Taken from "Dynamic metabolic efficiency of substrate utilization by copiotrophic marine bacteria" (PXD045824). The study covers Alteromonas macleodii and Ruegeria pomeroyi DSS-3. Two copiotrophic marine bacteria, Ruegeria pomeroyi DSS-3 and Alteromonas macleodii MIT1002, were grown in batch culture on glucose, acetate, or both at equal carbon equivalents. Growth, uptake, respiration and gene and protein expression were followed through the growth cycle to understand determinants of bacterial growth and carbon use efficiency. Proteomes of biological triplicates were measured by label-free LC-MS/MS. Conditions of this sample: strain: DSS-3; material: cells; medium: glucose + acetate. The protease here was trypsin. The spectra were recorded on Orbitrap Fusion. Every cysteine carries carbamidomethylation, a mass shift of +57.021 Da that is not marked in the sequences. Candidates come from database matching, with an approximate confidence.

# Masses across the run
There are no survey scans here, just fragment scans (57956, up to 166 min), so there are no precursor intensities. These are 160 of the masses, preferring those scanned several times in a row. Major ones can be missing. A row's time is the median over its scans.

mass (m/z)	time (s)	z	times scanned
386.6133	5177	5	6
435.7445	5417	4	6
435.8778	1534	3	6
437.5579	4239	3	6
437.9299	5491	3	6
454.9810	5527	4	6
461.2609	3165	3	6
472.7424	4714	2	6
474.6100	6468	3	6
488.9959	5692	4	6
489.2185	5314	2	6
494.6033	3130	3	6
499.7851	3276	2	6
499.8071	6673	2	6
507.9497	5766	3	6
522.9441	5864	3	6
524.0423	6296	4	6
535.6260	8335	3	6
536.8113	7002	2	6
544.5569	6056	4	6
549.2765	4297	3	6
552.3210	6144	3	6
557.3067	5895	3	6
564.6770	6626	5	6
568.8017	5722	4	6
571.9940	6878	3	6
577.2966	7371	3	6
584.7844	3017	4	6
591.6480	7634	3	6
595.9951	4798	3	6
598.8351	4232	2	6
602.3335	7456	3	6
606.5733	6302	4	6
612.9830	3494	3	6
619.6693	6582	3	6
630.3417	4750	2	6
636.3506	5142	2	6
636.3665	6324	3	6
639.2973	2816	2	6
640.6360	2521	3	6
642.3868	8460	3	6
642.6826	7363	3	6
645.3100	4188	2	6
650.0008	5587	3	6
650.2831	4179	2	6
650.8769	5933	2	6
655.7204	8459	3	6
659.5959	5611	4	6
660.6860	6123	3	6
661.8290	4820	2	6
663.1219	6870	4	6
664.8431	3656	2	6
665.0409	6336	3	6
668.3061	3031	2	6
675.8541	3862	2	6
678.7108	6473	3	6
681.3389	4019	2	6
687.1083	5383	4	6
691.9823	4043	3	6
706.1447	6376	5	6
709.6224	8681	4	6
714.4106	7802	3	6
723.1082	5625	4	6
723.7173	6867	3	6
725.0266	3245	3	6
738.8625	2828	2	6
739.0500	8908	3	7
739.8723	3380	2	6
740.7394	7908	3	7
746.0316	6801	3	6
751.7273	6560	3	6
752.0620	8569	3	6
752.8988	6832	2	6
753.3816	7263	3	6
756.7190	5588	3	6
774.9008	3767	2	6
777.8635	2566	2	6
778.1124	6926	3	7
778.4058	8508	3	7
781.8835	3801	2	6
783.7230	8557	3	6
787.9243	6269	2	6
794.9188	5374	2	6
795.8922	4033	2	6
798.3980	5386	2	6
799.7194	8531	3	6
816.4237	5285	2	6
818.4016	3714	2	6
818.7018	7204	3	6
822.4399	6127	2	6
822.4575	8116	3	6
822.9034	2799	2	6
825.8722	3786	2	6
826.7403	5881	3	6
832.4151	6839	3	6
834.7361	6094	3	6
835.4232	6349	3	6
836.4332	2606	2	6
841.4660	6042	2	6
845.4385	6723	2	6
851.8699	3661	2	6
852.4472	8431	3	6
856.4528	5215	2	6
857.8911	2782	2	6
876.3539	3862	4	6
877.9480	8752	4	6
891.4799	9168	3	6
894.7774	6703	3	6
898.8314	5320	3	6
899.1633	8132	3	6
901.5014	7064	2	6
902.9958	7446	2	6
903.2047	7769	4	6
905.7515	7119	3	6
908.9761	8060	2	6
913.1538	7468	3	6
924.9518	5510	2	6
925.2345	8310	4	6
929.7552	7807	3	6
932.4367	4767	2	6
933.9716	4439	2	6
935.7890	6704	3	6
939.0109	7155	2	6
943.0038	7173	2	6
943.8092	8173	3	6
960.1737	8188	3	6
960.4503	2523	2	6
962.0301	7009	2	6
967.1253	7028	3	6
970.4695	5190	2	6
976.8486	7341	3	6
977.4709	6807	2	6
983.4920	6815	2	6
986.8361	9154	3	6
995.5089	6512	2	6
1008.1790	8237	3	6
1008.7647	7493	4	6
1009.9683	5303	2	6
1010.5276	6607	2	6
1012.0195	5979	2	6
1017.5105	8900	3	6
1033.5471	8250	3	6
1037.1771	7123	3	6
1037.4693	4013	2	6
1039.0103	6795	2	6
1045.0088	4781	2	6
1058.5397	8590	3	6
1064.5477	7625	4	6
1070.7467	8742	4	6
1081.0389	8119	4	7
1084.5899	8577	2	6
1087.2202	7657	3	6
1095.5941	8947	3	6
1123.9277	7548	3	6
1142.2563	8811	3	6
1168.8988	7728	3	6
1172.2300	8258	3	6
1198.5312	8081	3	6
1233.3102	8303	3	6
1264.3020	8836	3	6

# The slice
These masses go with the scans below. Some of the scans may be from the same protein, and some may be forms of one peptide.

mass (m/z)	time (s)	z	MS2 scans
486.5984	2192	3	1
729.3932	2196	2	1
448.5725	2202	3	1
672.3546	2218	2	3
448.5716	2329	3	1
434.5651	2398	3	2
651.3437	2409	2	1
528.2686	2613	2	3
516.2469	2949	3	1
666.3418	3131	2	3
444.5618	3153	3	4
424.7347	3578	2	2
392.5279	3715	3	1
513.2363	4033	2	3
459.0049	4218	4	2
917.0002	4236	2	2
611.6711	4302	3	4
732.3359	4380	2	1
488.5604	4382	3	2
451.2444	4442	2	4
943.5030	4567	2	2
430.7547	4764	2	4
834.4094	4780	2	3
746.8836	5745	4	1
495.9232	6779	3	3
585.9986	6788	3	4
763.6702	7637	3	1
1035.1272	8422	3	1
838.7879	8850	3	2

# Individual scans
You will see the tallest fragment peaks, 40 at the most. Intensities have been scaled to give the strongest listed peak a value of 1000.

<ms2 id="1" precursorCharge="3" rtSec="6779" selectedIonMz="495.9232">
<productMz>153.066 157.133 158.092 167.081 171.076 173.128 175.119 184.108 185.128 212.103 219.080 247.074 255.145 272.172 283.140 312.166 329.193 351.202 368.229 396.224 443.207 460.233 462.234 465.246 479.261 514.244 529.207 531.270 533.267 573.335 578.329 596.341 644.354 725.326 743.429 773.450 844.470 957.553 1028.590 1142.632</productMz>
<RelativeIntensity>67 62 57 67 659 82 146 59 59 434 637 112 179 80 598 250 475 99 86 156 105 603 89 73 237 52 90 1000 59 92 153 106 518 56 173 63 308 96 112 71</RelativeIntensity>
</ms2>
Identified fragments:
m/z 175.119: y1 +R
m/z 272.172: y2 +P
m/z 329.193: y3 +G
m/z 460.233: y4 +M
m/z 531.270: y5 +A
m/z 644.354: y6 +I
m/z 743.429: y7 +V
m/z 844.470: y8 +T
m/z 957.553: y9 +L
m/z 1028.590: y10 +A
m/z 1142.632: y11 +N
m/z 247.074: b2 +DM
m/z 529.207: b5 +PNA
m/z 158.092: y1-NH3
m/z 255.145: y2-NH3
m/z 312.166: y3-NH3
m/z 443.207: y4-NH3
m/z 514.244: y5-NH3
m/z 725.326: b7-H2O
m/z 219.080: a2
m/z 157.133: int(AL-CO)
m/z 184.108: int(PN-CO)
m/z 185.128: int(AL)
m/z 212.103: int(PN)
m/z 283.140: int(PNA)
m/z 396.224: int(PNAL)
m/z 596.341: int(PNALTV)
Match: DMPNALTVIAMGPR, almost certain
Protein: Fructose-1,6-bisphosphatase (glpX, A0A850LJY3)

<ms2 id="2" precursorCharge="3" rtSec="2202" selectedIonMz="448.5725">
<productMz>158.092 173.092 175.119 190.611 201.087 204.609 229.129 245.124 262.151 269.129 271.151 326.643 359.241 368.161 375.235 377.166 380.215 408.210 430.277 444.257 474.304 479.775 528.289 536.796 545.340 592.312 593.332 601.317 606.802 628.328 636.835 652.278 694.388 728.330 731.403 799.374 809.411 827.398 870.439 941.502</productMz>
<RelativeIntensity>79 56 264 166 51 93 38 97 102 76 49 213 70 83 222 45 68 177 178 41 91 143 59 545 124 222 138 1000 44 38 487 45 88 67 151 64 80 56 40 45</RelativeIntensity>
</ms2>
Identified fragments:
m/z 175.119: y1 +R
m/z 262.151: y2 +S
m/z 375.235: y3 +I
m/z 474.304: y4 +V
m/z 545.340: y5 +A
m/z 731.403: y7 +GE
m/z 444.257: y8²⁺ +R
m/z 479.775: y9²⁺ +A
m/z 536.796: y10²⁺ +N
m/z 601.317: y11²⁺ +E
m/z 636.835: y12²⁺ +A
m/z 799.374: b8
m/z 158.092: y1-NH3
m/z 245.124: y2-NH3
m/z 592.312: y11-H2O²⁺
m/z 628.328: y12-NH3²⁺
m/z 173.092: int(AE-CO)
m/z 201.087: int(AE)
Match: AAENARGEAVISR, almost certain
Protein: 30S ribosomal protein S1 (rpsA, Q5LVA0)
Probably mixed in: RGGHEDTYALAR (3+, m/z 449.22): b3 271.151, y3 359.241, b4 408.210, y4 430.277, b6 652.278, y6 694.388, y7 809.411

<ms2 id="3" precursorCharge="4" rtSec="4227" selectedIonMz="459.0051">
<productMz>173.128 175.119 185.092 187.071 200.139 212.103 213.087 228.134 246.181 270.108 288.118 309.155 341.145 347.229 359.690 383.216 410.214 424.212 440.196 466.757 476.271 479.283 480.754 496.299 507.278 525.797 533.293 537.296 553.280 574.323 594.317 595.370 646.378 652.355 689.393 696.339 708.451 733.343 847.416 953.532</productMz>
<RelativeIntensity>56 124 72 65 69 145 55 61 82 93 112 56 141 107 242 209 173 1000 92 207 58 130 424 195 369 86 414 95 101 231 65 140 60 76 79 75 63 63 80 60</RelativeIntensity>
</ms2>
Identified fragments:
m/z 246.181: y2 +VK
m/z 347.229: y3 +T
m/z 476.271: y4 +E
m/z 533.293: y5 +G
m/z 646.378: y6 +I
m/z 507.278: b4
m/z 359.690: b6²⁺ +PN
m/z 847.416: b7 +E
m/z 424.212: b7²⁺
m/z 480.754: b8²⁺ +I
m/z 537.296: b9²⁺ +L
m/z 594.317: b10²⁺ +N
m/z 479.283: a4
m/z 187.071: int(GE)
m/z 200.139: int(LN-CO)
m/z 212.103: int(PN)
m/z 228.134: int(LN)
m/z 270.108: int(GET-H2O)
m/z 288.118: int(GET)
m/z 341.145: int(PNE)
Match: RVNHPNEILNIGETVK, almost certain
Protein: 30S ribosomal protein S1 (rpsA, Q5LVA0)

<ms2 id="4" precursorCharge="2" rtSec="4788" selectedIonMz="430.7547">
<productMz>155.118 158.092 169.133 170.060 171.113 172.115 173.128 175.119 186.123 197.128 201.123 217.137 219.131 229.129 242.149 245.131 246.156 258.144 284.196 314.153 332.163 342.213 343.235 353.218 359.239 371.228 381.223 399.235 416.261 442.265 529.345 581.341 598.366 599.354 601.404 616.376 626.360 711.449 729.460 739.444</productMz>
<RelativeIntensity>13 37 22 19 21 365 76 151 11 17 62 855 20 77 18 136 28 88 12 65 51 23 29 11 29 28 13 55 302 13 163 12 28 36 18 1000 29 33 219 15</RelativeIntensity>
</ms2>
Identified fragments:
m/z 175.119: y1 +R
m/z 246.156: y2 +A
m/z 359.239: y3 +L
m/z 416.261: y4 +G
m/z 529.345: y5 +L
m/z 616.376: y6 +S
m/z 729.460: y7 +L
m/z 245.131: b2 +ML
m/z 332.163: b3 +S
m/z 158.092: y1-NH3
m/z 229.129: y2-NH3
m/z 342.213: y3-NH3
m/z 399.235: y4-NH3
m/z 598.366: y6-H2O
m/z 599.354: y6-NH3
m/z 711.449: y7-H2O
m/z 314.153: b3-H2O
m/z 217.137: a2
m/z 171.113: int(LG)
m/z 173.128: int(LS-CO)
m/z 201.123: int(LS)
m/z 242.149: int(GLA)
m/z 258.144: int(SLG)
m/z 284.196: int(LGL)
m/z 371.228: int(LSLG)
Match: MLSLGLAR, almost certain
Protein: Fructose-1,6-bisphosphatase (glpX, A0A850LJY3)

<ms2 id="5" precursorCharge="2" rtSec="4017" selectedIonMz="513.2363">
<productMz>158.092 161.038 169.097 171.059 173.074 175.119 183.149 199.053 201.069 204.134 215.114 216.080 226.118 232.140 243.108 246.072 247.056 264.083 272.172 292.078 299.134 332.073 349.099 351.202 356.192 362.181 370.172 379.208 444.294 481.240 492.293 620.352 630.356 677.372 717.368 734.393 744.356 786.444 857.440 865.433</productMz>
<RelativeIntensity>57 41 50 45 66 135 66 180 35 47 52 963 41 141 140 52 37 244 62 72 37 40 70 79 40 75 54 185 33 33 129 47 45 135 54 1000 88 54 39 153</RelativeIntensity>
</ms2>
Identified fragments:
m/z 175.119: y1 +R
m/z 232.140: y2 +G
m/z 379.208: y3 +F
m/z 492.293: y4 +I
m/z 620.352: y5 +Q
m/z 677.372: y6 +G
m/z 734.393: y7 +G
m/z 865.433: y8 +M
m/z 292.078: b2 +CM
m/z 349.099: b3 +G
m/z 158.092: y1-NH3
m/z 215.114: y2-NH3
m/z 362.181: y3-NH3
m/z 717.368: y7-NH3
m/z 264.083: a2
m/z 243.108: int(GGQ)
m/z 356.192: int(GGQI)
Match: CMGGQIFGR, almost certain
Protein: Fructose-1,6-bisphosphatase (glpX, A0A850LJY3)

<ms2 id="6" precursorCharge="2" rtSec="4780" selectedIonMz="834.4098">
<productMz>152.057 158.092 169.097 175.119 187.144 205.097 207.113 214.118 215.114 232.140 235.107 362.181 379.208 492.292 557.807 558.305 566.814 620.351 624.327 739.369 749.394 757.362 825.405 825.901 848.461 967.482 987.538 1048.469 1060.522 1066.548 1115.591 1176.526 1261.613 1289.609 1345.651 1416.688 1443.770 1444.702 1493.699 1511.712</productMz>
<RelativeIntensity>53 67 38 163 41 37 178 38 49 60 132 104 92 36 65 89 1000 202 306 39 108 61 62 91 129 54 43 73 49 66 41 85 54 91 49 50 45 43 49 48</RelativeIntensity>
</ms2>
Identified fragments:
m/z 175.119: y1 +R
m/z 232.140: y2 +G
m/z 379.208: y3 +F
m/z 492.292: y4 +I
m/z 620.351: y6 +GA
m/z 749.394: y7 +E
m/z 848.461: y8 +V
m/z 566.814: y10²⁺ +QR
m/z 624.327: y11²⁺ +D
m/z 235.107: b2 +AY
m/z 1048.469: b9
m/z 1176.526: b11 +GA
m/z 1289.609: b12 +I
m/z 1493.699: b14 +FG
m/z 158.092: y1-NH3
m/z 215.114: y2-NH3
m/z 362.181: y3-NH3
m/z 987.538: y9-NH3
m/z 1115.591: y10-NH3
m/z 557.807: y10-H2O²⁺
m/z 558.305: y10-NH3²⁺
m/z 1345.651: y12-NH3
m/z 1416.688: y13-NH3
m/z 207.113: a2
m/z 1261.613: a12
m/z 825.405: parent-H2O²⁺
m/z 825.901: parent-NH3²⁺
m/z 205.097: int(FG)
Match: AYADDQRVEGAIFGR, almost certain
Protein: 30S ribosomal protein S1 (rpsA, Q5LVA0)

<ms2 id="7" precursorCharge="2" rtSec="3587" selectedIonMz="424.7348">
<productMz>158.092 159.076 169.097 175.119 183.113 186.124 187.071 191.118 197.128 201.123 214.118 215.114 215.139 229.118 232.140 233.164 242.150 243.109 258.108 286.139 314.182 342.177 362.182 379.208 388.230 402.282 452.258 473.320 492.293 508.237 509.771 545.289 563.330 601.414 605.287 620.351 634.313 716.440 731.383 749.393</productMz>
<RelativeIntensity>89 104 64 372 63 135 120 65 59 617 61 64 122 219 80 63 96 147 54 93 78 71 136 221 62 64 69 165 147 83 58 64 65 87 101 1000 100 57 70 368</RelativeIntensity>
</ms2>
Relative to scan 6, the neutral mass is about 819.35 Da lighter. Shared peaks include that scan's y1, y2, y3, y4, y6 and y7. Moved by the same mass: scan 6's b9 to 229.118 (b2 here).
Identified fragments:
m/z 175.119: y1 +R
m/z 232.140: y2 +G
m/z 379.208: y3 +F
m/z 492.293: y4 +I
m/z 563.330: y5 +A
m/z 620.351: y6 +G
m/z 749.393: y7 +E
m/z 229.118: b2 +VE
m/z 286.139: b3 +G
m/z 158.092: y1-NH3
m/z 215.114: y2-NH3
m/z 362.182: y3-NH3
m/z 731.383: y7-H2O
m/z 201.123: a2
m/z 159.076: int(EG-CO)
m/z 187.071: int(EG)
m/z 242.150: int(GAI)
m/z 258.108: int(EGA)
Match: VEGAIFGR, almost certain
Protein: 30S ribosomal protein S1 (rpsA, Q5LVA0)
Probably mixed in: GANVIFADADDKAVKR (4+, m/z 423.23): b3 243.109, b4 342.177, y3 402.282, y4 473.320, y5 601.414, y6 716.440

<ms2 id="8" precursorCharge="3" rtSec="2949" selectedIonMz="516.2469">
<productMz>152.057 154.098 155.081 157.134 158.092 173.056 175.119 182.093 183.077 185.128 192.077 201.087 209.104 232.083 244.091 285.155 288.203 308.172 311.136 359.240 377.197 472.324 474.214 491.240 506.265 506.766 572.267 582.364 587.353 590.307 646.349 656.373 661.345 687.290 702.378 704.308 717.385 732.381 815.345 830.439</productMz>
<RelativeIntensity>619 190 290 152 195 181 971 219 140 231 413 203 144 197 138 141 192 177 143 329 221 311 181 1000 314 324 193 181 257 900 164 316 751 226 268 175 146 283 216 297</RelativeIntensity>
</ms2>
Identified fragments:
m/z 175.119: y1 +R
m/z 377.197: y3 +AM
m/z 491.240: y4 +N
m/z 590.307: y5 +V
m/z 661.345: y6 +A
m/z 732.381: y7 +A
m/z 173.056: b2 +GD
m/z 572.267: b6
m/z 687.290: b7 +D
m/z 815.345: b8 +Q
m/z 158.092: y1-NH3
m/z 474.214: y4-NH3
m/z 244.091: int(DQ)
m/z 285.155: int(AVN)
Match: GDEKAADQAAVNAMR, almost certain
Protein: Fructose-1,6-bisphosphatase (glpX, A0A850LJY3)

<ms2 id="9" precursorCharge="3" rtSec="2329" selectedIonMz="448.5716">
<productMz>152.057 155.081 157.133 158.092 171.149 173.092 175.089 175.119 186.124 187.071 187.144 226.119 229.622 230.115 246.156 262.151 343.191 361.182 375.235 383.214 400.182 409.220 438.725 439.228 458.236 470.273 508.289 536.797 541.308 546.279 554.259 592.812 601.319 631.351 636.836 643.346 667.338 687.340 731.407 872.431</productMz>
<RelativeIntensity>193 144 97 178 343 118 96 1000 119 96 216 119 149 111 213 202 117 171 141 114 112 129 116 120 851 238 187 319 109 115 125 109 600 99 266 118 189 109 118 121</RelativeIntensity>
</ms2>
Same precursor as scan 2, but 2 min later. Recurring here: scan 2's y1, y2, y3, y7, y10²⁺, y11²⁺ and y12²⁺.
Identified fragments:
m/z 175.119: y1 +R
m/z 262.151: y2 +S
m/z 375.235: y3 +I
m/z 731.407: y7
m/z 536.797: y10²⁺ +NAR
m/z 601.319: y11²⁺ +E
m/z 636.836: y12²⁺ +A
m/z 158.092: y1-NH3
Match: AAENARGEAVISR, almost certain
Protein: 30S ribosomal protein S1 (rpsA, Q5LVA0)

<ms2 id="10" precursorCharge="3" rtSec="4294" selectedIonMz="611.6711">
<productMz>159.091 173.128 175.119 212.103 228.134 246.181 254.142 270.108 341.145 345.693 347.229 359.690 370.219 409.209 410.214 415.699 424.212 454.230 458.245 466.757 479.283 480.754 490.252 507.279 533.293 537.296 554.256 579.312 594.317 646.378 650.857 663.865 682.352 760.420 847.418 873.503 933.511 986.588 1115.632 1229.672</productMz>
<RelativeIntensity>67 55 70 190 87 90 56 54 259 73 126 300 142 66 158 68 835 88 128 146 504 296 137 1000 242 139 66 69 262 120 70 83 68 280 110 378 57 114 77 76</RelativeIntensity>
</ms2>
The same neutral mass as scan 3, at another charge. The peaks in common include that scan's b7²⁺, b8²⁺, b9²⁺, b10²⁺, y2, y3, y5 and y6.
Identified fragments:
m/z 246.181: y2 +VK
m/z 347.229: y3 +T
m/z 533.293: y5 +GE
m/z 646.378: y6 +I
m/z 760.420: y7 +N
m/z 873.503: y8 +L
m/z 986.588: y9 +I
m/z 1115.632: y10 +E
m/z 1229.672: y11 +N
m/z 663.865: y12²⁺ +P
m/z 370.219: b3 +RVN
m/z 507.279: b4 +H
m/z 254.142: b4²⁺
m/z 359.690: b6²⁺ +PN
m/z 847.418: b7 +E
m/z 424.212: b7²⁺
m/z 480.754: b8²⁺ +I
m/z 537.296: b9²⁺ +L
m/z 594.317: b10²⁺ +N
m/z 650.857: b11²⁺ +I
m/z 490.252: b4-NH3
m/z 415.699: b7-NH3²⁺
m/z 479.283: a4
m/z 212.103: int(PN)
m/z 228.134: int(LN)
m/z 341.145: int(PNE)
m/z 454.230: int(PNEI)
Match: RVNHPNEILNIGETVK, almost certain
Protein: 30S ribosomal protein S1 (rpsA, Q5LVA0)

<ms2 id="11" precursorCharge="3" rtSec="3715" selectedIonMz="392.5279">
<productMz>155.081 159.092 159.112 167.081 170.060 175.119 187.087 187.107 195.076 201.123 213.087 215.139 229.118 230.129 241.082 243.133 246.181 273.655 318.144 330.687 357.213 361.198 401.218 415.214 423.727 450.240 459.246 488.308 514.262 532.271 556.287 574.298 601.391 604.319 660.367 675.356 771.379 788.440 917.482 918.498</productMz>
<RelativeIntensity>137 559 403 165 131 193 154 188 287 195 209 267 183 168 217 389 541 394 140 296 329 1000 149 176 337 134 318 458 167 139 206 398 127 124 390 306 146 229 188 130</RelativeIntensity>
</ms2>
Identified fragments:
m/z 660.367: y5
m/z 330.687: y5²⁺
m/z 423.727: y6²⁺ +W
m/z 917.482: y7 +A
m/z 459.246: y7²⁺
m/z 415.214: y6-NH3²⁺
m/z 450.240: y7-H2O²⁺
m/z 241.082: b2-H2O
m/z 514.262: int(DRLE)
m/z 159.092: imm. W
Match: EEAWDRLEK, highly likely
Protein: 30S ribosomal protein S1 (rpsA, Q5LVA0)

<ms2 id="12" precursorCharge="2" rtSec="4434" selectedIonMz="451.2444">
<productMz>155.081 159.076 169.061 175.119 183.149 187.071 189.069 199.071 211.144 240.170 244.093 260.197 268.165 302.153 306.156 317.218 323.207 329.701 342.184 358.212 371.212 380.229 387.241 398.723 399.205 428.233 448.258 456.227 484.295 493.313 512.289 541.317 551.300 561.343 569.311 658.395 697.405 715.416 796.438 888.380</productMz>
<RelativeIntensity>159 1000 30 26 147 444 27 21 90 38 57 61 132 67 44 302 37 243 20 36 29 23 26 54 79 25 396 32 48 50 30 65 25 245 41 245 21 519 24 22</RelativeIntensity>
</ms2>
Identified fragments:
m/z 260.197: y2 +LK
m/z 317.218: y3 +G
m/z 448.258: y4 +M
m/z 561.343: y5 +L
m/z 658.395: y6 +P
m/z 329.701: y6²⁺
m/z 715.416: y7 +G
m/z 358.212: y7²⁺
m/z 187.071: b2 +DA
m/z 244.093: b3 +G
m/z 169.061: b2-H2O
m/z 159.076: a2
m/z 155.081: int(GP)
m/z 183.149: int(PL-CO)
m/z 189.069: int(MG)
m/z 211.144: int(PL)
m/z 268.165: int(GPL)
m/z 302.153: int(LMG)
m/z 342.184: int(PLM)
m/z 399.205: int(GPLM)
m/z 512.289: int(PLMGL)
Match: DAGPLMGLK, almost certain
Protein: 30S ribosomal protein S1 (rpsA, Q5LVA0)

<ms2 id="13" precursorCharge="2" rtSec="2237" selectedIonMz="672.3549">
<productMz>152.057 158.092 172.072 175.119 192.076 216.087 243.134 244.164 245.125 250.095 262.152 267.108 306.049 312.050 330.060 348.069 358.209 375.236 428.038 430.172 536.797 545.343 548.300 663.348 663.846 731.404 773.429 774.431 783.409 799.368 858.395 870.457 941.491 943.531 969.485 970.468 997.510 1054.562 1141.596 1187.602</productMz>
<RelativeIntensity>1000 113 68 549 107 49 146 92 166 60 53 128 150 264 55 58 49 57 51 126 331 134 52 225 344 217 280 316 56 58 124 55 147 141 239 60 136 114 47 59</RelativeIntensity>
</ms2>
Same neutral mass as scan 2, in a different charge state. Recurring here: scan 2's b8, y1, y2, y3, y5, y7 and y10²⁺.
Identified fragments:
m/z 175.119: y1 +R
m/z 262.152: y2 +S
m/z 375.236: y3 +I
m/z 545.343: y5 +AV
m/z 731.404: y7 +GE
m/z 536.797: y10²⁺ +NAR
m/z 799.368: b8
m/z 969.485: b10 +AV
m/z 158.092: y1-NH3
m/z 245.125: y2-NH3
m/z 358.209: y3-NH3
m/z 1054.562: y10-H2O
m/z 663.348: parent-H2O²⁺
m/z 663.846: parent-NH3²⁺
Match: AAENARGEAVISR, almost certain
Protein: 30S ribosomal protein S1 (rpsA, Q5LVA0)

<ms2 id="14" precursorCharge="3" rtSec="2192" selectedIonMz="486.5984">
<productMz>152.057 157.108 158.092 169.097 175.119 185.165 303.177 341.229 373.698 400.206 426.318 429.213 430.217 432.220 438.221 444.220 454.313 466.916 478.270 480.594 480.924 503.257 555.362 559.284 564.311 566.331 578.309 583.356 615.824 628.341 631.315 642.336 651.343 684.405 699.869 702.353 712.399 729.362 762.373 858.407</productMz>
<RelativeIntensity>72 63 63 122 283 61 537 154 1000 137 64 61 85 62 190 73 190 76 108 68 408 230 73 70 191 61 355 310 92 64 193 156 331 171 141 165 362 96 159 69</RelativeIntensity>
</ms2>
Identified fragments:
m/z 175.119: y1 +R
m/z 303.177: y2 +Q
m/z 432.220: y3 +E
m/z 503.257: y4 +A
m/z 373.698: y6²⁺ +SR
m/z 438.221: y7²⁺ +E
m/z 559.284: y9²⁺ +LE
m/z 615.824: y10²⁺ +I
m/z 651.343: y11²⁺ +A
m/z 341.229: b3 +RAI
m/z 454.313: b4 +L
m/z 583.356: b5 +E
m/z 712.399: b6 +E
m/z 478.270: b8²⁺ +SR
m/z 578.309: b10²⁺ +AE
m/z 642.336: b11²⁺ +Q
m/z 157.108: y1-H2O
m/z 158.092: y1-NH3
m/z 729.362: y6-NH3
m/z 858.407: y7-NH3
m/z 429.213: y7-H2O²⁺
m/z 566.331: b5-NH3
m/z 426.318: a4
m/z 555.362: a5
m/z 684.405: a6
m/z 480.594: parent-H2O³⁺
m/z 480.924: parent-NH3³⁺
m/z 444.220: int(ESRA)
Match: RAILEESRAEQR, almost certain
Protein: 30S ribosomal protein S1 (rpsA, Q5LVA0)

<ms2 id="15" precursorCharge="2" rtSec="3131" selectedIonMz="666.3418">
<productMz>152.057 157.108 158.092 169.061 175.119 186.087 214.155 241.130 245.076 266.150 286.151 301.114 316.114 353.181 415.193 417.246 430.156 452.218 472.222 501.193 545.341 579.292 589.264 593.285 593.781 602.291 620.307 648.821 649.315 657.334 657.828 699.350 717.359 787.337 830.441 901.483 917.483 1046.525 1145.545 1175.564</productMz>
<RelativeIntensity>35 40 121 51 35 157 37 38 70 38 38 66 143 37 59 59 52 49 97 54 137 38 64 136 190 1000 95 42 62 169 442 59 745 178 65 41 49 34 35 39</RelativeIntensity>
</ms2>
Identified fragments:
m/z 545.341: y4
m/z 917.483: y7 +AWD
m/z 1046.525: y8 +E
m/z 1175.564: y9 +E
m/z 286.151: b2 +RE
m/z 415.193: b3 +E
m/z 787.337: b6 +AWD
m/z 472.222: b7²⁺ +R
m/z 593.285: b9²⁺ +LE
m/z 657.334: parent-H2O²⁺
m/z 657.828: parent-NH3²⁺
m/z 593.781: b9²⁺ 13C
Match: REEAWDRLEK, almost certain
Protein: 30S ribosomal protein S1 (rpsA, Q5LVA0)
Probably mixed in: NADEALPPASMSK (2+, m/z 665.82): b2 186.087, b3 301.114, b4 430.156, y4 452.218, b5 501.193, y6 620.307, y7 717.359, y8 830.441, y9 901.483, y11 1145.545

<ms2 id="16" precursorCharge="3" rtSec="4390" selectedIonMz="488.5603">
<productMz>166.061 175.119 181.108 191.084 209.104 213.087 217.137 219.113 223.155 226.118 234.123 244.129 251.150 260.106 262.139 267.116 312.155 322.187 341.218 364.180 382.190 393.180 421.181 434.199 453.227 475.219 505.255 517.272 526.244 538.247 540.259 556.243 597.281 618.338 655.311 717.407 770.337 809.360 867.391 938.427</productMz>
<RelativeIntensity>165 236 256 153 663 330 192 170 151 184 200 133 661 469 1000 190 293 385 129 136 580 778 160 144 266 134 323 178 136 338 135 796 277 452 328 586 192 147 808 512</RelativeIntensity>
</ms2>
Identified fragments:
m/z 262.139: y2 +DK
m/z 393.180: y3 +M
m/z 556.243: y4 +Y
m/z 655.311: y5 +V
m/z 770.337: y6 +D
m/z 867.391: y7 +P
m/z 434.199: y7²⁺
m/z 938.427: y8 +A
m/z 538.247: y9²⁺ +H
m/z 526.244: b5
m/z 597.281: b6 +A
m/z 809.360: b8 +PD
m/z 244.129: y2-H2O
m/z 181.108: int(HA-CO)
m/z 209.104: int(HA)
m/z 213.087: int(PD)
m/z 223.155: int(LH-CO)
m/z 251.150: int(LH)
m/z 312.155: int(PDV)
m/z 322.187: int(LHA)
m/z 382.190: int(MLH)
m/z 421.181: int(HAPD)
m/z 453.227: int(MLHA)
m/z 475.219: int(PDVY)
Match: GSMLHAPDVYMDK, almost certain
Protein: Fructose-1,6-bisphosphatase (glpX, A0A850LJY3)

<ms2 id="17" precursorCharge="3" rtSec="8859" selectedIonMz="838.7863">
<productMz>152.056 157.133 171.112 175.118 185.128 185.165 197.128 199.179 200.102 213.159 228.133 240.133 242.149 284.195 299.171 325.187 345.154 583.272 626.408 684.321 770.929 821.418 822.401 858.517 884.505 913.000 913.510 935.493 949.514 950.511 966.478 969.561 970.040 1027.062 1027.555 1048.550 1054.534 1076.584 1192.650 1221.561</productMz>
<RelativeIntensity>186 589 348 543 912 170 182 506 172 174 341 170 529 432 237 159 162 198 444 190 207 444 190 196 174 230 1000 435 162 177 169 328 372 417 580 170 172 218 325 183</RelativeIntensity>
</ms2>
Identified fragments:
m/z 175.118: y1 +R
m/z 626.408: y5
m/z 770.929: y14²⁺
m/z 884.505: y17²⁺ +GAV
m/z 913.000: y18²⁺ +G
m/z 969.561: y19²⁺ +L
m/z 1027.062: y20²⁺ +D
m/z 1076.584: y21²⁺ +V
m/z 1192.650: y11-NH3
m/z 345.154: b4-H2O
m/z 228.133: int(LGG)
m/z 242.149: int(AVA)
m/z 299.171: int(LGGA)
m/z 1027.555: y20²⁺ 13C
Match: GGFTVDLGGAVAFLPGSQVDVRPVR, highly likely
Protein: 30S ribosomal protein S1 (rpsA, Q5LVA0)

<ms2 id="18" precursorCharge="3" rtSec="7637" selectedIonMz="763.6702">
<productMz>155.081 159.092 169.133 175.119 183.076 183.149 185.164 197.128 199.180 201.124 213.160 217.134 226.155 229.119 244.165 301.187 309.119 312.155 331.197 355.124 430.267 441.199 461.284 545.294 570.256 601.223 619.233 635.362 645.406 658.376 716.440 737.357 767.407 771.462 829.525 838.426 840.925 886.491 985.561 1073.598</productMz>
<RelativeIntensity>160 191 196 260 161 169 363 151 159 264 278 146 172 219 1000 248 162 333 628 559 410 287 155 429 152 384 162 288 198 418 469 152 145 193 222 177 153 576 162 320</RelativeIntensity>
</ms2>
Identified fragments: none made
Match: none found

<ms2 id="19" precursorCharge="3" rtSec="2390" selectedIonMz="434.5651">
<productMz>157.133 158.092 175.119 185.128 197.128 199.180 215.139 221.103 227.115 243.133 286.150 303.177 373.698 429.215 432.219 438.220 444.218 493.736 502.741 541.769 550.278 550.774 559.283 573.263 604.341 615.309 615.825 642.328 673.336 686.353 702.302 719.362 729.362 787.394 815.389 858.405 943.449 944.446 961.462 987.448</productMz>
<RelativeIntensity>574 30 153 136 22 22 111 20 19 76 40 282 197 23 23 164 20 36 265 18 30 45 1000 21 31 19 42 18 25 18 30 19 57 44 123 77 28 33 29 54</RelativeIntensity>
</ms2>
Relative to scan 14, the neutral mass is about 156.10 Da lighter. Recurring here: that scan's y1, y2, y3, y6²⁺, y7²⁺, y9²⁺ and y10²⁺. Moved by the same mass: that scan's b3 to 185.128 (b2 here).
Identified fragments:
m/z 175.119: y1 +R
m/z 303.177: y2 +Q
m/z 432.219: y3 +E
m/z 373.698: y6²⁺ +SRA
m/z 438.220: y7²⁺ +E
m/z 502.741: y8²⁺ +E
m/z 559.283: y9²⁺ +L
m/z 615.825: y10²⁺ +I
m/z 185.128: b2 +AI
m/z 158.092: y1-NH3
m/z 286.150: y2-NH3
m/z 642.328: y5-NH3
m/z 729.362: y6-NH3
m/z 858.405: y7-NH3
m/z 429.215: y7-H2O²⁺
m/z 987.448: y8-NH3
m/z 493.736: y8-H2O²⁺
m/z 550.278: y9-H2O²⁺
m/z 550.774: y9-NH3²⁺
m/z 157.133: a2
m/z 215.139: int(LE-CO)
m/z 243.133: int(LE)
m/z 444.218: int(ESRA)
Match: AILEESRAEQR, almost certain
Protein: 30S ribosomal protein S1 (rpsA, Q5LVA0)

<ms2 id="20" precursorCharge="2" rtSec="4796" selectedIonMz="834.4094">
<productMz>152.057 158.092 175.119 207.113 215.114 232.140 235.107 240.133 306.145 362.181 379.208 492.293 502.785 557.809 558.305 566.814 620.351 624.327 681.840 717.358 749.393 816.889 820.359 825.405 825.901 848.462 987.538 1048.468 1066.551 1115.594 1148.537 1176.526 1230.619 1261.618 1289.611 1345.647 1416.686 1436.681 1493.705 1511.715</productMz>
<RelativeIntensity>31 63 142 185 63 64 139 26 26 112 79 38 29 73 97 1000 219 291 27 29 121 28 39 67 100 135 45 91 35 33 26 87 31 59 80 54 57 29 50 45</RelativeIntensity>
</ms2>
The same precursor as scan 6 and at about the same time. Shared peaks include scan 6's y2, y3, y4, y6, y7, y8, y10²⁺ and y11²⁺.
Identified fragments:
m/z 175.119: y1 +R
m/z 232.140: y2 +G
m/z 379.208: y3 +F
m/z 492.293: y4 +I
m/z 620.351: y6 +GA
m/z 749.393: y7 +E
m/z 848.462: y8 +V
m/z 502.785: y9²⁺ +R
m/z 566.814: y10²⁺ +Q
m/z 624.327: y11²⁺ +D
m/z 681.840: y12²⁺ +D
m/z 717.358: y13²⁺ +A
m/z 235.107: b2 +AY
m/z 306.145: b3 +A
m/z 820.359: b7
m/z 1048.468: b9 +VE
m/z 1176.526: b11 +GA
m/z 1289.611: b12 +I
m/z 1436.681: b13 +F
m/z 1493.705: b14 +G
m/z 158.092: y1-NH3
m/z 215.114: y2-NH3
m/z 362.181: y3-NH3
m/z 987.538: y9-NH3
m/z 1115.594: y10-NH3
m/z 557.809: y10-H2O²⁺
m/z 558.305: y10-NH3²⁺
m/z 1230.619: y11-NH3
m/z 1345.647: y12-NH3
m/z 1416.686: y13-NH3
m/z 207.113: a2
m/z 1148.537: a11
m/z 1261.618: a12
m/z 825.405: parent-H2O²⁺
m/z 825.901: parent-NH3²⁺
Match: AYADDQRVEGAIFGR, almost certain
Protein: 30S ribosomal protein S1 (rpsA, Q5LVA0)

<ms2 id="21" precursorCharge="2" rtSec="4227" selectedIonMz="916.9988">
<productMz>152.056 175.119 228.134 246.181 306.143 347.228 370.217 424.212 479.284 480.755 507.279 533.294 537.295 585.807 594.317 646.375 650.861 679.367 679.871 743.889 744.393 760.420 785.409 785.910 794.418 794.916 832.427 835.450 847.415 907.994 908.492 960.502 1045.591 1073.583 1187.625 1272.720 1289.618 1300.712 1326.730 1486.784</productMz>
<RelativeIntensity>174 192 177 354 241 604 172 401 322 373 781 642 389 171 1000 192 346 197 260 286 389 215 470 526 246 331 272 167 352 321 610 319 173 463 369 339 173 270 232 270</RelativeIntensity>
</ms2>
Same neutral mass as scan 3, in a different charge state and at about the same time. Shared peaks include scan 3's b7, b8²⁺, b9²⁺, b10²⁺, y2, y3, y5 and y6.
Identified fragments:
m/z 246.181: y2 +VK
m/z 347.228: y3 +T
m/z 533.294: y5 +GE
m/z 646.375: y6 +I
m/z 760.420: y7 +N
m/z 1326.730: y12
m/z 370.217: b3 +RVN
m/z 507.279: b4 +H
m/z 847.415: b7 +PNE
m/z 960.502: b8 +I
m/z 480.755: b8²⁺
m/z 1073.583: b9 +L
m/z 537.295: b9²⁺
m/z 1187.625: b10 +N
m/z 594.317: b10²⁺
m/z 1300.712: b11 +I
m/z 650.861: b11²⁺
m/z 679.367: b12²⁺ +G
m/z 1486.784: b13 +E
m/z 743.889: b13²⁺
m/z 794.418: b14²⁺ +T
m/z 585.807: b10-NH3²⁺
m/z 785.409: b14-H2O²⁺
m/z 785.910: b14-NH3²⁺
m/z 479.284: a4
m/z 1045.591: a9
m/z 1272.720: a11
m/z 907.994: parent-H2O²⁺
m/z 908.492: parent-NH3²⁺
m/z 228.134: int(LN)
m/z 679.871: b12²⁺ 13C
m/z 744.393: b13²⁺ 13C
m/z 794.916: b14²⁺ 13C
Match: RVNHPNEILNIGETVK, almost certain
Protein: 30S ribosomal protein S1 (rpsA, Q5LVA0)

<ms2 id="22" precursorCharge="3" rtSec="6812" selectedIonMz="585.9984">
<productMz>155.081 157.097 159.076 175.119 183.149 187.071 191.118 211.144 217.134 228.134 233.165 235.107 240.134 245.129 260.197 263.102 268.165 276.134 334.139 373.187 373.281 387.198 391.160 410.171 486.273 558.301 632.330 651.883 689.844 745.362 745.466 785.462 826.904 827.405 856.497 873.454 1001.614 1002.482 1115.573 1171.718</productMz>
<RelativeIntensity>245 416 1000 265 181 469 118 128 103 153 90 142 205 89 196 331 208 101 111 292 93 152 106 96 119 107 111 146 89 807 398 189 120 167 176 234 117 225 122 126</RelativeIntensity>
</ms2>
Relative to scan 12, the neutral mass is about 854.50 Da heavier. Shared peaks include that scan's b2 and y2. Moved by the same mass, divided by the ion's charge: that scan's y3 to 1171.718 (y10 here), y7²⁺ to 785.462 (y14²⁺ here).
Identified fragments:
m/z 260.197: y2 +LK
m/z 373.281: y3 +I
m/z 745.466: y6 +PFQ
m/z 1001.614: y8 +KQ
m/z 1171.718: y10 +GL
m/z 651.883: y11²⁺ +M
m/z 785.462: y14²⁺ +GPL
m/z 187.071: b2 +DA
m/z 856.497: y7-NH3
m/z 159.076: a2
m/z 268.165: int(GPL)
m/z 373.187: int(QPF)
m/z 486.273: int(PFQI)
Match: DAGPLMGLKQPFQILK, highly likely
Protein: 30S ribosomal protein S1 (rpsA, Q5LVA0)
Probably mixed in: VGAFDFLEKPFNPDR (3+, m/z 584.63): b2 157.097, y1 175.119, b3 228.134, y3 387.198, y6 745.362, y7 873.454

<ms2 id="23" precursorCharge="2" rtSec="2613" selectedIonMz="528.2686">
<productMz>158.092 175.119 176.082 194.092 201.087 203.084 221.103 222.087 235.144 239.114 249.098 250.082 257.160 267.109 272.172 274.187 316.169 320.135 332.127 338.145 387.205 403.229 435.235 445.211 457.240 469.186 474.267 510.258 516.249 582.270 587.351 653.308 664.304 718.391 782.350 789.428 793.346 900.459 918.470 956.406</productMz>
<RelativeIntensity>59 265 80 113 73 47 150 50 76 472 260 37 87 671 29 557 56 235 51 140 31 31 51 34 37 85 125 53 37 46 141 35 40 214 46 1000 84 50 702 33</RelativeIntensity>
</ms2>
Identified fragments:
m/z 175.119: y1 +R
m/z 274.187: y2 +V
m/z 403.229: y3 +E
m/z 474.267: y4 +A
m/z 587.351: y5 +I
m/z 718.391: y6 +M
m/z 789.428: y7 +A
m/z 918.470: y8 +E
m/z 267.109: b2 +HE
m/z 338.145: b3 +A
m/z 469.186: b4 +M
m/z 582.270: b5 +I
m/z 653.308: b6 +A
m/z 782.350: b7 +E
m/z 158.092: y1-NH3
m/z 257.160: y2-NH3
m/z 457.240: y4-NH3
m/z 900.459: y8-H2O
m/z 249.098: b2-H2O
m/z 320.135: b3-H2O
m/z 239.114: a2
m/z 201.087: int(EA)
m/z 203.084: int(AM)
m/z 316.169: int(AMI)
m/z 332.127: int(EAM)
m/z 387.205: int(AMIA)
m/z 445.211: int(EAMI)
Match: HEAMIAEVR, almost certain
Protein: Fructose-1,6-bisphosphatase (glpX, A0A850LJY3)
Probably mixed in: VYENDYPR (2+, m/z 528.24): y2 272.172, y3 435.235, y5 664.304, y6 793.346, y7 956.406

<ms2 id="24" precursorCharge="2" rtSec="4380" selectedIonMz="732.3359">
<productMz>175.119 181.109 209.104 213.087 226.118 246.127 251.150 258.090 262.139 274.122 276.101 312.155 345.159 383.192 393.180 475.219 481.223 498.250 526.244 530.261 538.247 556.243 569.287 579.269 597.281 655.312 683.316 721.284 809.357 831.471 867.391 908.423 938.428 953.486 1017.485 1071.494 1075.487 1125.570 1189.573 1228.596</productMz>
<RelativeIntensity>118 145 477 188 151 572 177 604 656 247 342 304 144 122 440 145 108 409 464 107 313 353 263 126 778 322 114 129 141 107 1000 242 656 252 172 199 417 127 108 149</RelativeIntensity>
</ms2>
The same neutral mass as scan 16, in a different charge state and at about the same time. Recurring here: that scan's b8, y2, y3, y4, y5, y7, y8 and y9²⁺.
Identified fragments:
m/z 262.139: y2 +DK
m/z 393.180: y3 +M
m/z 556.243: y4 +Y
m/z 655.312: y5 +V
m/z 867.391: y7 +PD
m/z 938.428: y8 +A
m/z 1075.487: y9 +H
m/z 538.247: y9²⁺
m/z 276.101: b3 +GSM
m/z 526.244: b5 +LH
m/z 597.281: b6 +A
m/z 809.357: b8 +PD
m/z 908.423: b9 +V
m/z 1071.494: b10 +Y
m/z 258.090: b3-H2O
m/z 579.269: b6-H2O
m/z 498.250: a5
m/z 569.287: a6
m/z 181.109: int(HA-CO)
m/z 209.104: int(HA)
m/z 213.087: int(PD)
m/z 251.150: int(LH)
m/z 312.155: int(PDV)
m/z 383.192: int(APDV)
m/z 475.219: int(PDVY)
m/z 721.284: int(PDVYMD)
Match: GSMLHAPDVYMDK, almost certain
Protein: Fructose-1,6-bisphosphatase (glpX, A0A850LJY3)

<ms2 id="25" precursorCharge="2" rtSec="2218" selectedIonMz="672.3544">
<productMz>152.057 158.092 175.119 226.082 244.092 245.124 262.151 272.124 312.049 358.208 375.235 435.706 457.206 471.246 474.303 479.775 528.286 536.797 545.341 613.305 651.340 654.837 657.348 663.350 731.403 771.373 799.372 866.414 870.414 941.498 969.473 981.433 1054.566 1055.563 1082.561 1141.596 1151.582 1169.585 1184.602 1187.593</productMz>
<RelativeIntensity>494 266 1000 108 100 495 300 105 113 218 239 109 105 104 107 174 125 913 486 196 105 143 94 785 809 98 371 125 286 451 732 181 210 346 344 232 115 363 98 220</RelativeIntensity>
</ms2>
Same precursor as scan 13 and at about the same time. Recurring here: scan 13's b8, b10, y1, y2, y3, y5, y7 and y10²⁺.
Identified fragments:
m/z 175.119: y1 +R
m/z 262.151: y2 +S
m/z 375.235: y3 +I
m/z 474.303: y4 +V
m/z 545.341: y5 +A
m/z 731.403: y7 +GE
m/z 479.775: y9²⁺ +AR
m/z 536.797: y10²⁺ +N
m/z 272.124: b3 +AAE
m/z 457.206: b5 +NA
m/z 613.305: b6 +R
m/z 799.372: b8 +GE
m/z 870.414: b9 +A
m/z 435.706: b9²⁺
m/z 969.473: b10 +V
m/z 1082.561: b11 +I
m/z 1169.585: b12 +S
m/z 158.092: y1-NH3
m/z 245.124: y2-NH3
m/z 358.208: y3-NH3
m/z 1054.566: y10-H2O
m/z 1055.563: y10-NH3
m/z 528.286: y10-NH3²⁺
m/z 1184.602: y11-NH3
m/z 1151.582: b12-H2O
m/z 771.373: a8
m/z 1141.596: a12
m/z 663.350: parent-H2O²⁺
m/z 226.082: int(EN-H2O)
m/z 244.092: int(EN)
Match: AAENARGEAVISR, almost certain
Protein: 30S ribosomal protein S1 (rpsA, Q5LVA0)

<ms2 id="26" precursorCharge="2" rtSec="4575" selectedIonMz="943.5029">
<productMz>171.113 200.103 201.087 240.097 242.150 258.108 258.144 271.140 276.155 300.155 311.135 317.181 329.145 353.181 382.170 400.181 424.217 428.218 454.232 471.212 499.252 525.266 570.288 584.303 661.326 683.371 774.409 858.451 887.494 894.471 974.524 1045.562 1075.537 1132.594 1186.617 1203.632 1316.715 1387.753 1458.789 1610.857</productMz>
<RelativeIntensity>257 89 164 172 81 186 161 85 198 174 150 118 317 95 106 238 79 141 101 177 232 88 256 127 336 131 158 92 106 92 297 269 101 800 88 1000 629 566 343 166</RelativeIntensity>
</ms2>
Identified fragments:
m/z 276.155: y2 +EK
m/z 661.326: y6
m/z 774.409: y7 +I
m/z 887.494: y8 +L
m/z 974.524: y9 +S
m/z 1045.562: y10 +A
m/z 1132.594: y11 +S
m/z 1203.632: y12 +A
m/z 1316.715: y13 +L
m/z 1387.753: y14 +A
m/z 1458.789: y15 +A
m/z 858.451: y17²⁺ +EQ
m/z 171.113: b2 +VA
m/z 300.155: b3 +E
m/z 428.218: b4 +Q
m/z 499.252: b5 +A
m/z 570.288: b6 +A
m/z 683.371: b7 +L
m/z 1610.857: b17
m/z 258.144: y2-H2O
m/z 894.471: b10-H2O
m/z 200.103: int(QA)
m/z 201.087: int(AE)
m/z 240.097: int(EQ-H2O)
m/z 258.108: int(EQ)
m/z 271.140: int(QAA)
m/z 311.135: int(AEQ-H2O)
m/z 329.145: int(AEQ)
m/z 400.181: int(AEQA)
Match: VAEQAALASASLIGRGDEK, almost certain
Protein: Fructose-1,6-bisphosphatase (glpX, A0A850LJY3)

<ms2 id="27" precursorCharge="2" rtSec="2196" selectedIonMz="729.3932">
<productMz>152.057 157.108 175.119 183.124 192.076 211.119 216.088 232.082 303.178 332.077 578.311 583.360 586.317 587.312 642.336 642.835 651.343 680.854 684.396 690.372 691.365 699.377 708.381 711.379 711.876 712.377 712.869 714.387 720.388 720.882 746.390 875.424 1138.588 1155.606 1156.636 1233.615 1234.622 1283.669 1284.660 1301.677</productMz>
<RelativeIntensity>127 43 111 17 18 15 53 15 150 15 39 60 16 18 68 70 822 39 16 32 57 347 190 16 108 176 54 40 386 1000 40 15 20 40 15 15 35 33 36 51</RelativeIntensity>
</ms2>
The same neutral mass as scan 14, in a different charge state and at about the same time. Shared peaks include scan 14's b5, b10²⁺, b11²⁺, y1, y2 and y11²⁺.
Identified fragments:
m/z 175.119: y1 +R
m/z 303.178: y2 +Q
m/z 746.390: y6
m/z 875.424: y7 +E
m/z 1301.677: y11
m/z 651.343: y11²⁺
m/z 583.360: b5
m/z 1155.606: b10
m/z 578.311: b10²⁺
m/z 1283.669: b11 +Q
m/z 642.336: b11²⁺
m/z 157.108: y1-H2O
m/z 1284.660: y11-NH3
m/z 642.835: y11-NH3²⁺
m/z 211.119: b2-NH3
m/z 1138.588: b10-NH3
m/z 720.388: parent-H2O²⁺
m/z 720.882: parent-NH3²⁺
Match: RAILEESRAEQR, highly likely
Protein: 30S ribosomal protein S1 (rpsA, Q5LVA0)

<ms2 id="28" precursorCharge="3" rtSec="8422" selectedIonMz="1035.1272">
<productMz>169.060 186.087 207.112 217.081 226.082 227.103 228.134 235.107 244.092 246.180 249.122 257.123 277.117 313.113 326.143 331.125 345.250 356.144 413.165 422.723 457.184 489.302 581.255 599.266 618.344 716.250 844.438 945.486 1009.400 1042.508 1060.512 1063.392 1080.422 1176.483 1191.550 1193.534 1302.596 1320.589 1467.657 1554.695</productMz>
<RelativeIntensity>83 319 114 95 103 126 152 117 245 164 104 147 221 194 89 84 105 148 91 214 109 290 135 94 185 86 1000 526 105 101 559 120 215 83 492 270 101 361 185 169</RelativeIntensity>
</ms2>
Identified fragments:
m/z 246.180: y2 +VK
m/z 345.250: y3 +V
m/z 489.302: y5 +GS
m/z 618.344: y6 +E
m/z 844.438: y8 +PE
m/z 422.723: y8²⁺
m/z 945.486: y9 +T
m/z 1060.512: y10 +D
m/z 1191.550: y11 +M
m/z 1320.589: y12 +E
m/z 1467.657: y13 +F
m/z 1554.695: y14 +S
m/z 186.087: b2 +AN
m/z 257.123: b3 +A
m/z 1009.400: b9
m/z 1080.422: b10 +A
m/z 1042.508: y10-H2O
m/z 1302.596: y12-H2O
m/z 169.060: b2-NH3
m/z 326.143: b4-H2O
m/z 457.184: b5-H2O
m/z 716.250: b7-NH3
m/z 1063.392: b10-NH3
m/z 1176.483: b11-NH3
m/z 207.112: int(SF-CO)
m/z 217.081: int(ES)
m/z 226.082: int(NE-H2O)
m/z 227.103: int(PE)
m/z 228.134: int(LN)
m/z 235.107: int(SF)
m/z 244.092: int(NE)
m/z 249.122: int(EF-CO)
m/z 277.117: int(EF)
m/z 313.113: int(NES-H2O)
m/z 331.125: int(NES)
m/z 356.144: int(PEE)
m/z 413.165: int(PEEG)
m/z 599.266: int(PEEGSV)
Match: ANASMEEFEALLNESFEMDTPEEGSVVK, almost certain
Protein: 30S ribosomal protein S1 (rpsA, Q5LVA0)

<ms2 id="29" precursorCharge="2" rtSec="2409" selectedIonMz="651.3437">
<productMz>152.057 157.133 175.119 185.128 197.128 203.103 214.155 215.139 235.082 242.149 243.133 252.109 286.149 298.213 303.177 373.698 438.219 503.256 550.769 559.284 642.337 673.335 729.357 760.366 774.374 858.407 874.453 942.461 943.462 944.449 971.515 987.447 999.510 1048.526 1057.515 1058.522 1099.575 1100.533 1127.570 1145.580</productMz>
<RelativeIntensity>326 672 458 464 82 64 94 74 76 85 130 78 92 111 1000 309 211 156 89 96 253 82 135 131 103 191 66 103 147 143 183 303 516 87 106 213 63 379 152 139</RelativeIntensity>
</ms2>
Same neutral mass as scan 19, at another charge and at about the same time. Recurring here: scan 19's b2, y1, y2, y6²⁺, y7²⁺ and y9²⁺.
Identified fragments:
m/z 175.119: y1 +R
m/z 303.177: y2 +Q
m/z 503.256: y4 +AE
m/z 373.698: y6²⁺ +SR
m/z 438.219: y7²⁺ +E
m/z 559.284: y9²⁺ +LE
m/z 185.128: b2 +AI
m/z 298.213: b3 +L
m/z 999.510: b9
m/z 1127.570: b10 +Q
m/z 286.149: y2-NH3
m/z 729.357: y6-NH3
m/z 858.407: y7-NH3
m/z 987.447: y8-NH3
m/z 1100.533: y9-NH3
m/z 550.769: y9-NH3²⁺
m/z 157.133: a2
m/z 971.515: a9
m/z 1099.575: a10
m/z 642.337: parent-H2O²⁺
m/z 215.139: int(LE-CO)
m/z 243.133: int(LE)
Match: AILEESRAEQR, almost certain
Protein: 30S ribosomal protein S1 (rpsA, Q5LVA0)

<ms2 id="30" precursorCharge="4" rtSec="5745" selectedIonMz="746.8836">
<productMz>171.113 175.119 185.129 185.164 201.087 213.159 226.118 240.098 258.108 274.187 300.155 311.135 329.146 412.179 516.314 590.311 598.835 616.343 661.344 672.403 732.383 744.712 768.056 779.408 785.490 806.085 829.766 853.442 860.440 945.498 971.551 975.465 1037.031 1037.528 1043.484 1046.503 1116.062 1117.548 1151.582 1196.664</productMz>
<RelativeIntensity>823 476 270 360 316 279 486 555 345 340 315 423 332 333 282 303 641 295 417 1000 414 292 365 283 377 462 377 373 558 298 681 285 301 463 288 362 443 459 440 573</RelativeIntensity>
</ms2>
Compared with scan 8, the neutral mass is about 1437.79 Da heavier. Shared peaks include that scan's y1, y5, y6 and y7.
Identified fragments:
m/z 175.119: y1 +R
m/z 590.311: y5
m/z 661.344: y6 +A
m/z 732.383: y7 +A
m/z 860.440: y8 +Q
m/z 975.465: y9 +D
m/z 1046.503: y10 +A
m/z 1117.548: y11 +A
m/z 1037.031: y20²⁺
m/z 1116.062: y22²⁺ +SA
m/z 1151.582: y23²⁺ +A
m/z 768.056: y23³⁺
m/z 171.113: b2 +VA
m/z 300.155: b3 +E
m/z 258.108: int(AAD)
m/z 311.135: int(AEQ-H2O)
m/z 329.146: int(AEQ)
m/z 1037.528: y20²⁺ 13C
Match: VAEQAALASASLIGRGDEKAADQAAVNAMR, highly likely
Protein: Fructose-1,6-bisphosphatase (glpX, A0A850LJY3)

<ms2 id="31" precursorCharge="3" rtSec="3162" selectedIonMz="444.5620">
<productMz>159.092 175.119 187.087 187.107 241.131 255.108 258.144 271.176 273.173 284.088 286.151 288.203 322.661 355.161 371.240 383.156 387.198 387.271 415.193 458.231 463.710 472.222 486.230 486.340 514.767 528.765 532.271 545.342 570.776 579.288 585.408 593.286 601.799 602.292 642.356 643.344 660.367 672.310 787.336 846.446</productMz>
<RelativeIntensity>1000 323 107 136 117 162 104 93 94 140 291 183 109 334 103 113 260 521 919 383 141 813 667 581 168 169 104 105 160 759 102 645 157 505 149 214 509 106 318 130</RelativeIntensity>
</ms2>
Same neutral mass as scan 15, at another charge. Recurring here: scan 15's b2, b3, b6, b7²⁺, b9²⁺ and y4.
Identified fragments:
m/z 545.342: y4
m/z 273.173: y4²⁺
m/z 660.367: y5 +D
m/z 846.446: y6 +W
m/z 286.151: b2 +RE
m/z 415.193: b3 +E
m/z 486.230: b4 +A
m/z 672.310: b5 +W
m/z 787.336: b6 +D
m/z 472.222: b7²⁺ +R
m/z 528.765: b8²⁺ +L
m/z 593.286: b9²⁺ +E
m/z 258.144: y2-H2O
m/z 642.356: y5-H2O
m/z 643.344: y5-NH3
m/z 579.288: y9-H2O²⁺
m/z 463.710: b7-NH3²⁺
m/z 387.198: a3
m/z 159.092: imm. W
Match: REEAWDRLEK, almost certain
Protein: 30S ribosomal protein S1 (rpsA, Q5LVA0)

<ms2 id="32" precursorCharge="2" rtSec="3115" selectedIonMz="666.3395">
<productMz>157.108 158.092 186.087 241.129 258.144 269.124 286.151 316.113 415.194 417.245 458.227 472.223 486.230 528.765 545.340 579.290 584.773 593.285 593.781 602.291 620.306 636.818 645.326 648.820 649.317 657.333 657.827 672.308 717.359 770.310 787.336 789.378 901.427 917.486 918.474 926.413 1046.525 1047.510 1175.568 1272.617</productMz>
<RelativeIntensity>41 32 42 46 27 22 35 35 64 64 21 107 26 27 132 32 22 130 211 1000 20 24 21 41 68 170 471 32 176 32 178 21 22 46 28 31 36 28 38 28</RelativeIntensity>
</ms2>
The same neutral mass as scan 31, in a different charge state. The peaks in common include scan 31's b3, b4, b5, b6, b7²⁺, b8²⁺, b9²⁺ and y4.
Identified fragments:
m/z 545.340: y4
m/z 917.486: y7 +AWD
m/z 1046.525: y8 +E
m/z 1175.568: y9 +E
m/z 286.151: b2 +RE
m/z 415.194: b3 +E
m/z 486.230: b4 +A
m/z 672.308: b5 +W
m/z 787.336: b6 +D
m/z 472.223: b7²⁺ +R
m/z 528.765: b8²⁺ +L
m/z 593.285: b9²⁺ +E
m/z 258.144: y2-H2O
m/z 269.124: b2-NH3
m/z 770.310: b6-NH3
m/z 926.413: b7-NH3
m/z 584.773: b9-NH3²⁺
m/z 657.333: parent-H2O²⁺
m/z 657.827: parent-NH3²⁺
Match: REEAWDRLEK, almost certain
Protein: 30S ribosomal protein S1 (rpsA, Q5LVA0)

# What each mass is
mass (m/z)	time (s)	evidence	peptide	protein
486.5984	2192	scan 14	RAILEESRAEQR	rpsA
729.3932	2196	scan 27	RAILEESRAEQR	rpsA
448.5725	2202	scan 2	AAENARGEAVISR	rpsA
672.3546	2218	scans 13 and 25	AAENARGEAVISR	rpsA
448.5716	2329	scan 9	AAENARGEAVISR	rpsA
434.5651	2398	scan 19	AILEESRAEQR	rpsA
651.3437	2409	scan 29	AILEESRAEQR	rpsA
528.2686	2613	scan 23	HEAMIAEVR	glpX
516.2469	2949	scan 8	GDEKAADQAAVNAMR	glpX
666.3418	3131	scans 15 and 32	REEAWDRLEK	rpsA
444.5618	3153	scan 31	REEAWDRLEK	rpsA
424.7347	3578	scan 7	VEGAIFGR	rpsA
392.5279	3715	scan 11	EEAWDRLEK	rpsA
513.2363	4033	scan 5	CMGGQIFGR	glpX
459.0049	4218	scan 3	RVNHPNEILNIGETVK	rpsA
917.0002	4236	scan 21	RVNHPNEILNIGETVK	rpsA
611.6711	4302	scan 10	RVNHPNEILNIGETVK	rpsA
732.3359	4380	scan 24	GSMLHAPDVYMDK	glpX
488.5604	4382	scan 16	GSMLHAPDVYMDK	glpX
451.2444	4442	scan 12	DAGPLMGLK	rpsA
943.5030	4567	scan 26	VAEQAALASASLIGRGDEK	glpX
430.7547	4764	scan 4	MLSLGLAR	glpX
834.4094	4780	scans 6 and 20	AYADDQRVEGAIFGR	rpsA
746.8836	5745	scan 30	VAEQAALASASLIGRGDEKAADQAAVNAMR	glpX
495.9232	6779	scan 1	DMPNALTVIAMGPR	glpX
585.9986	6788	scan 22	DAGPLMGLKQPFQILK	rpsA
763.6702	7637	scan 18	unknown	-
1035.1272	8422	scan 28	ANASMEEFEALLNESFEMDTPEEGSVVK	rpsA
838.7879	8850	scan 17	GGFTVDLGGAVAFLPGSQVDVRPVR	rpsA

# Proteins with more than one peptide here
- Scans 1, 4, 5, 8, 16, 23, 24, 26 and 30: 8 peptides of Fructose-1,6-bisphosphatase (glpX, A0A850LJY3). These scans cover residues 11-48, 103-129, 175-183 and 232-240 of its 320 residues.
- Scans 2, 3, 6, 7, 9, 10, 11, 12, 13, 14, 15, 17, 19, 20, 21, 22, 25, 27, 28, 29, 31 and 32: 12 peptides of 30S ribosomal protein S1 (rpsA, Q5LVA0). These scans cover residues 2-29, 78-90, 95-119, 122-162, 175-186 and 231-246 of its 558 residues.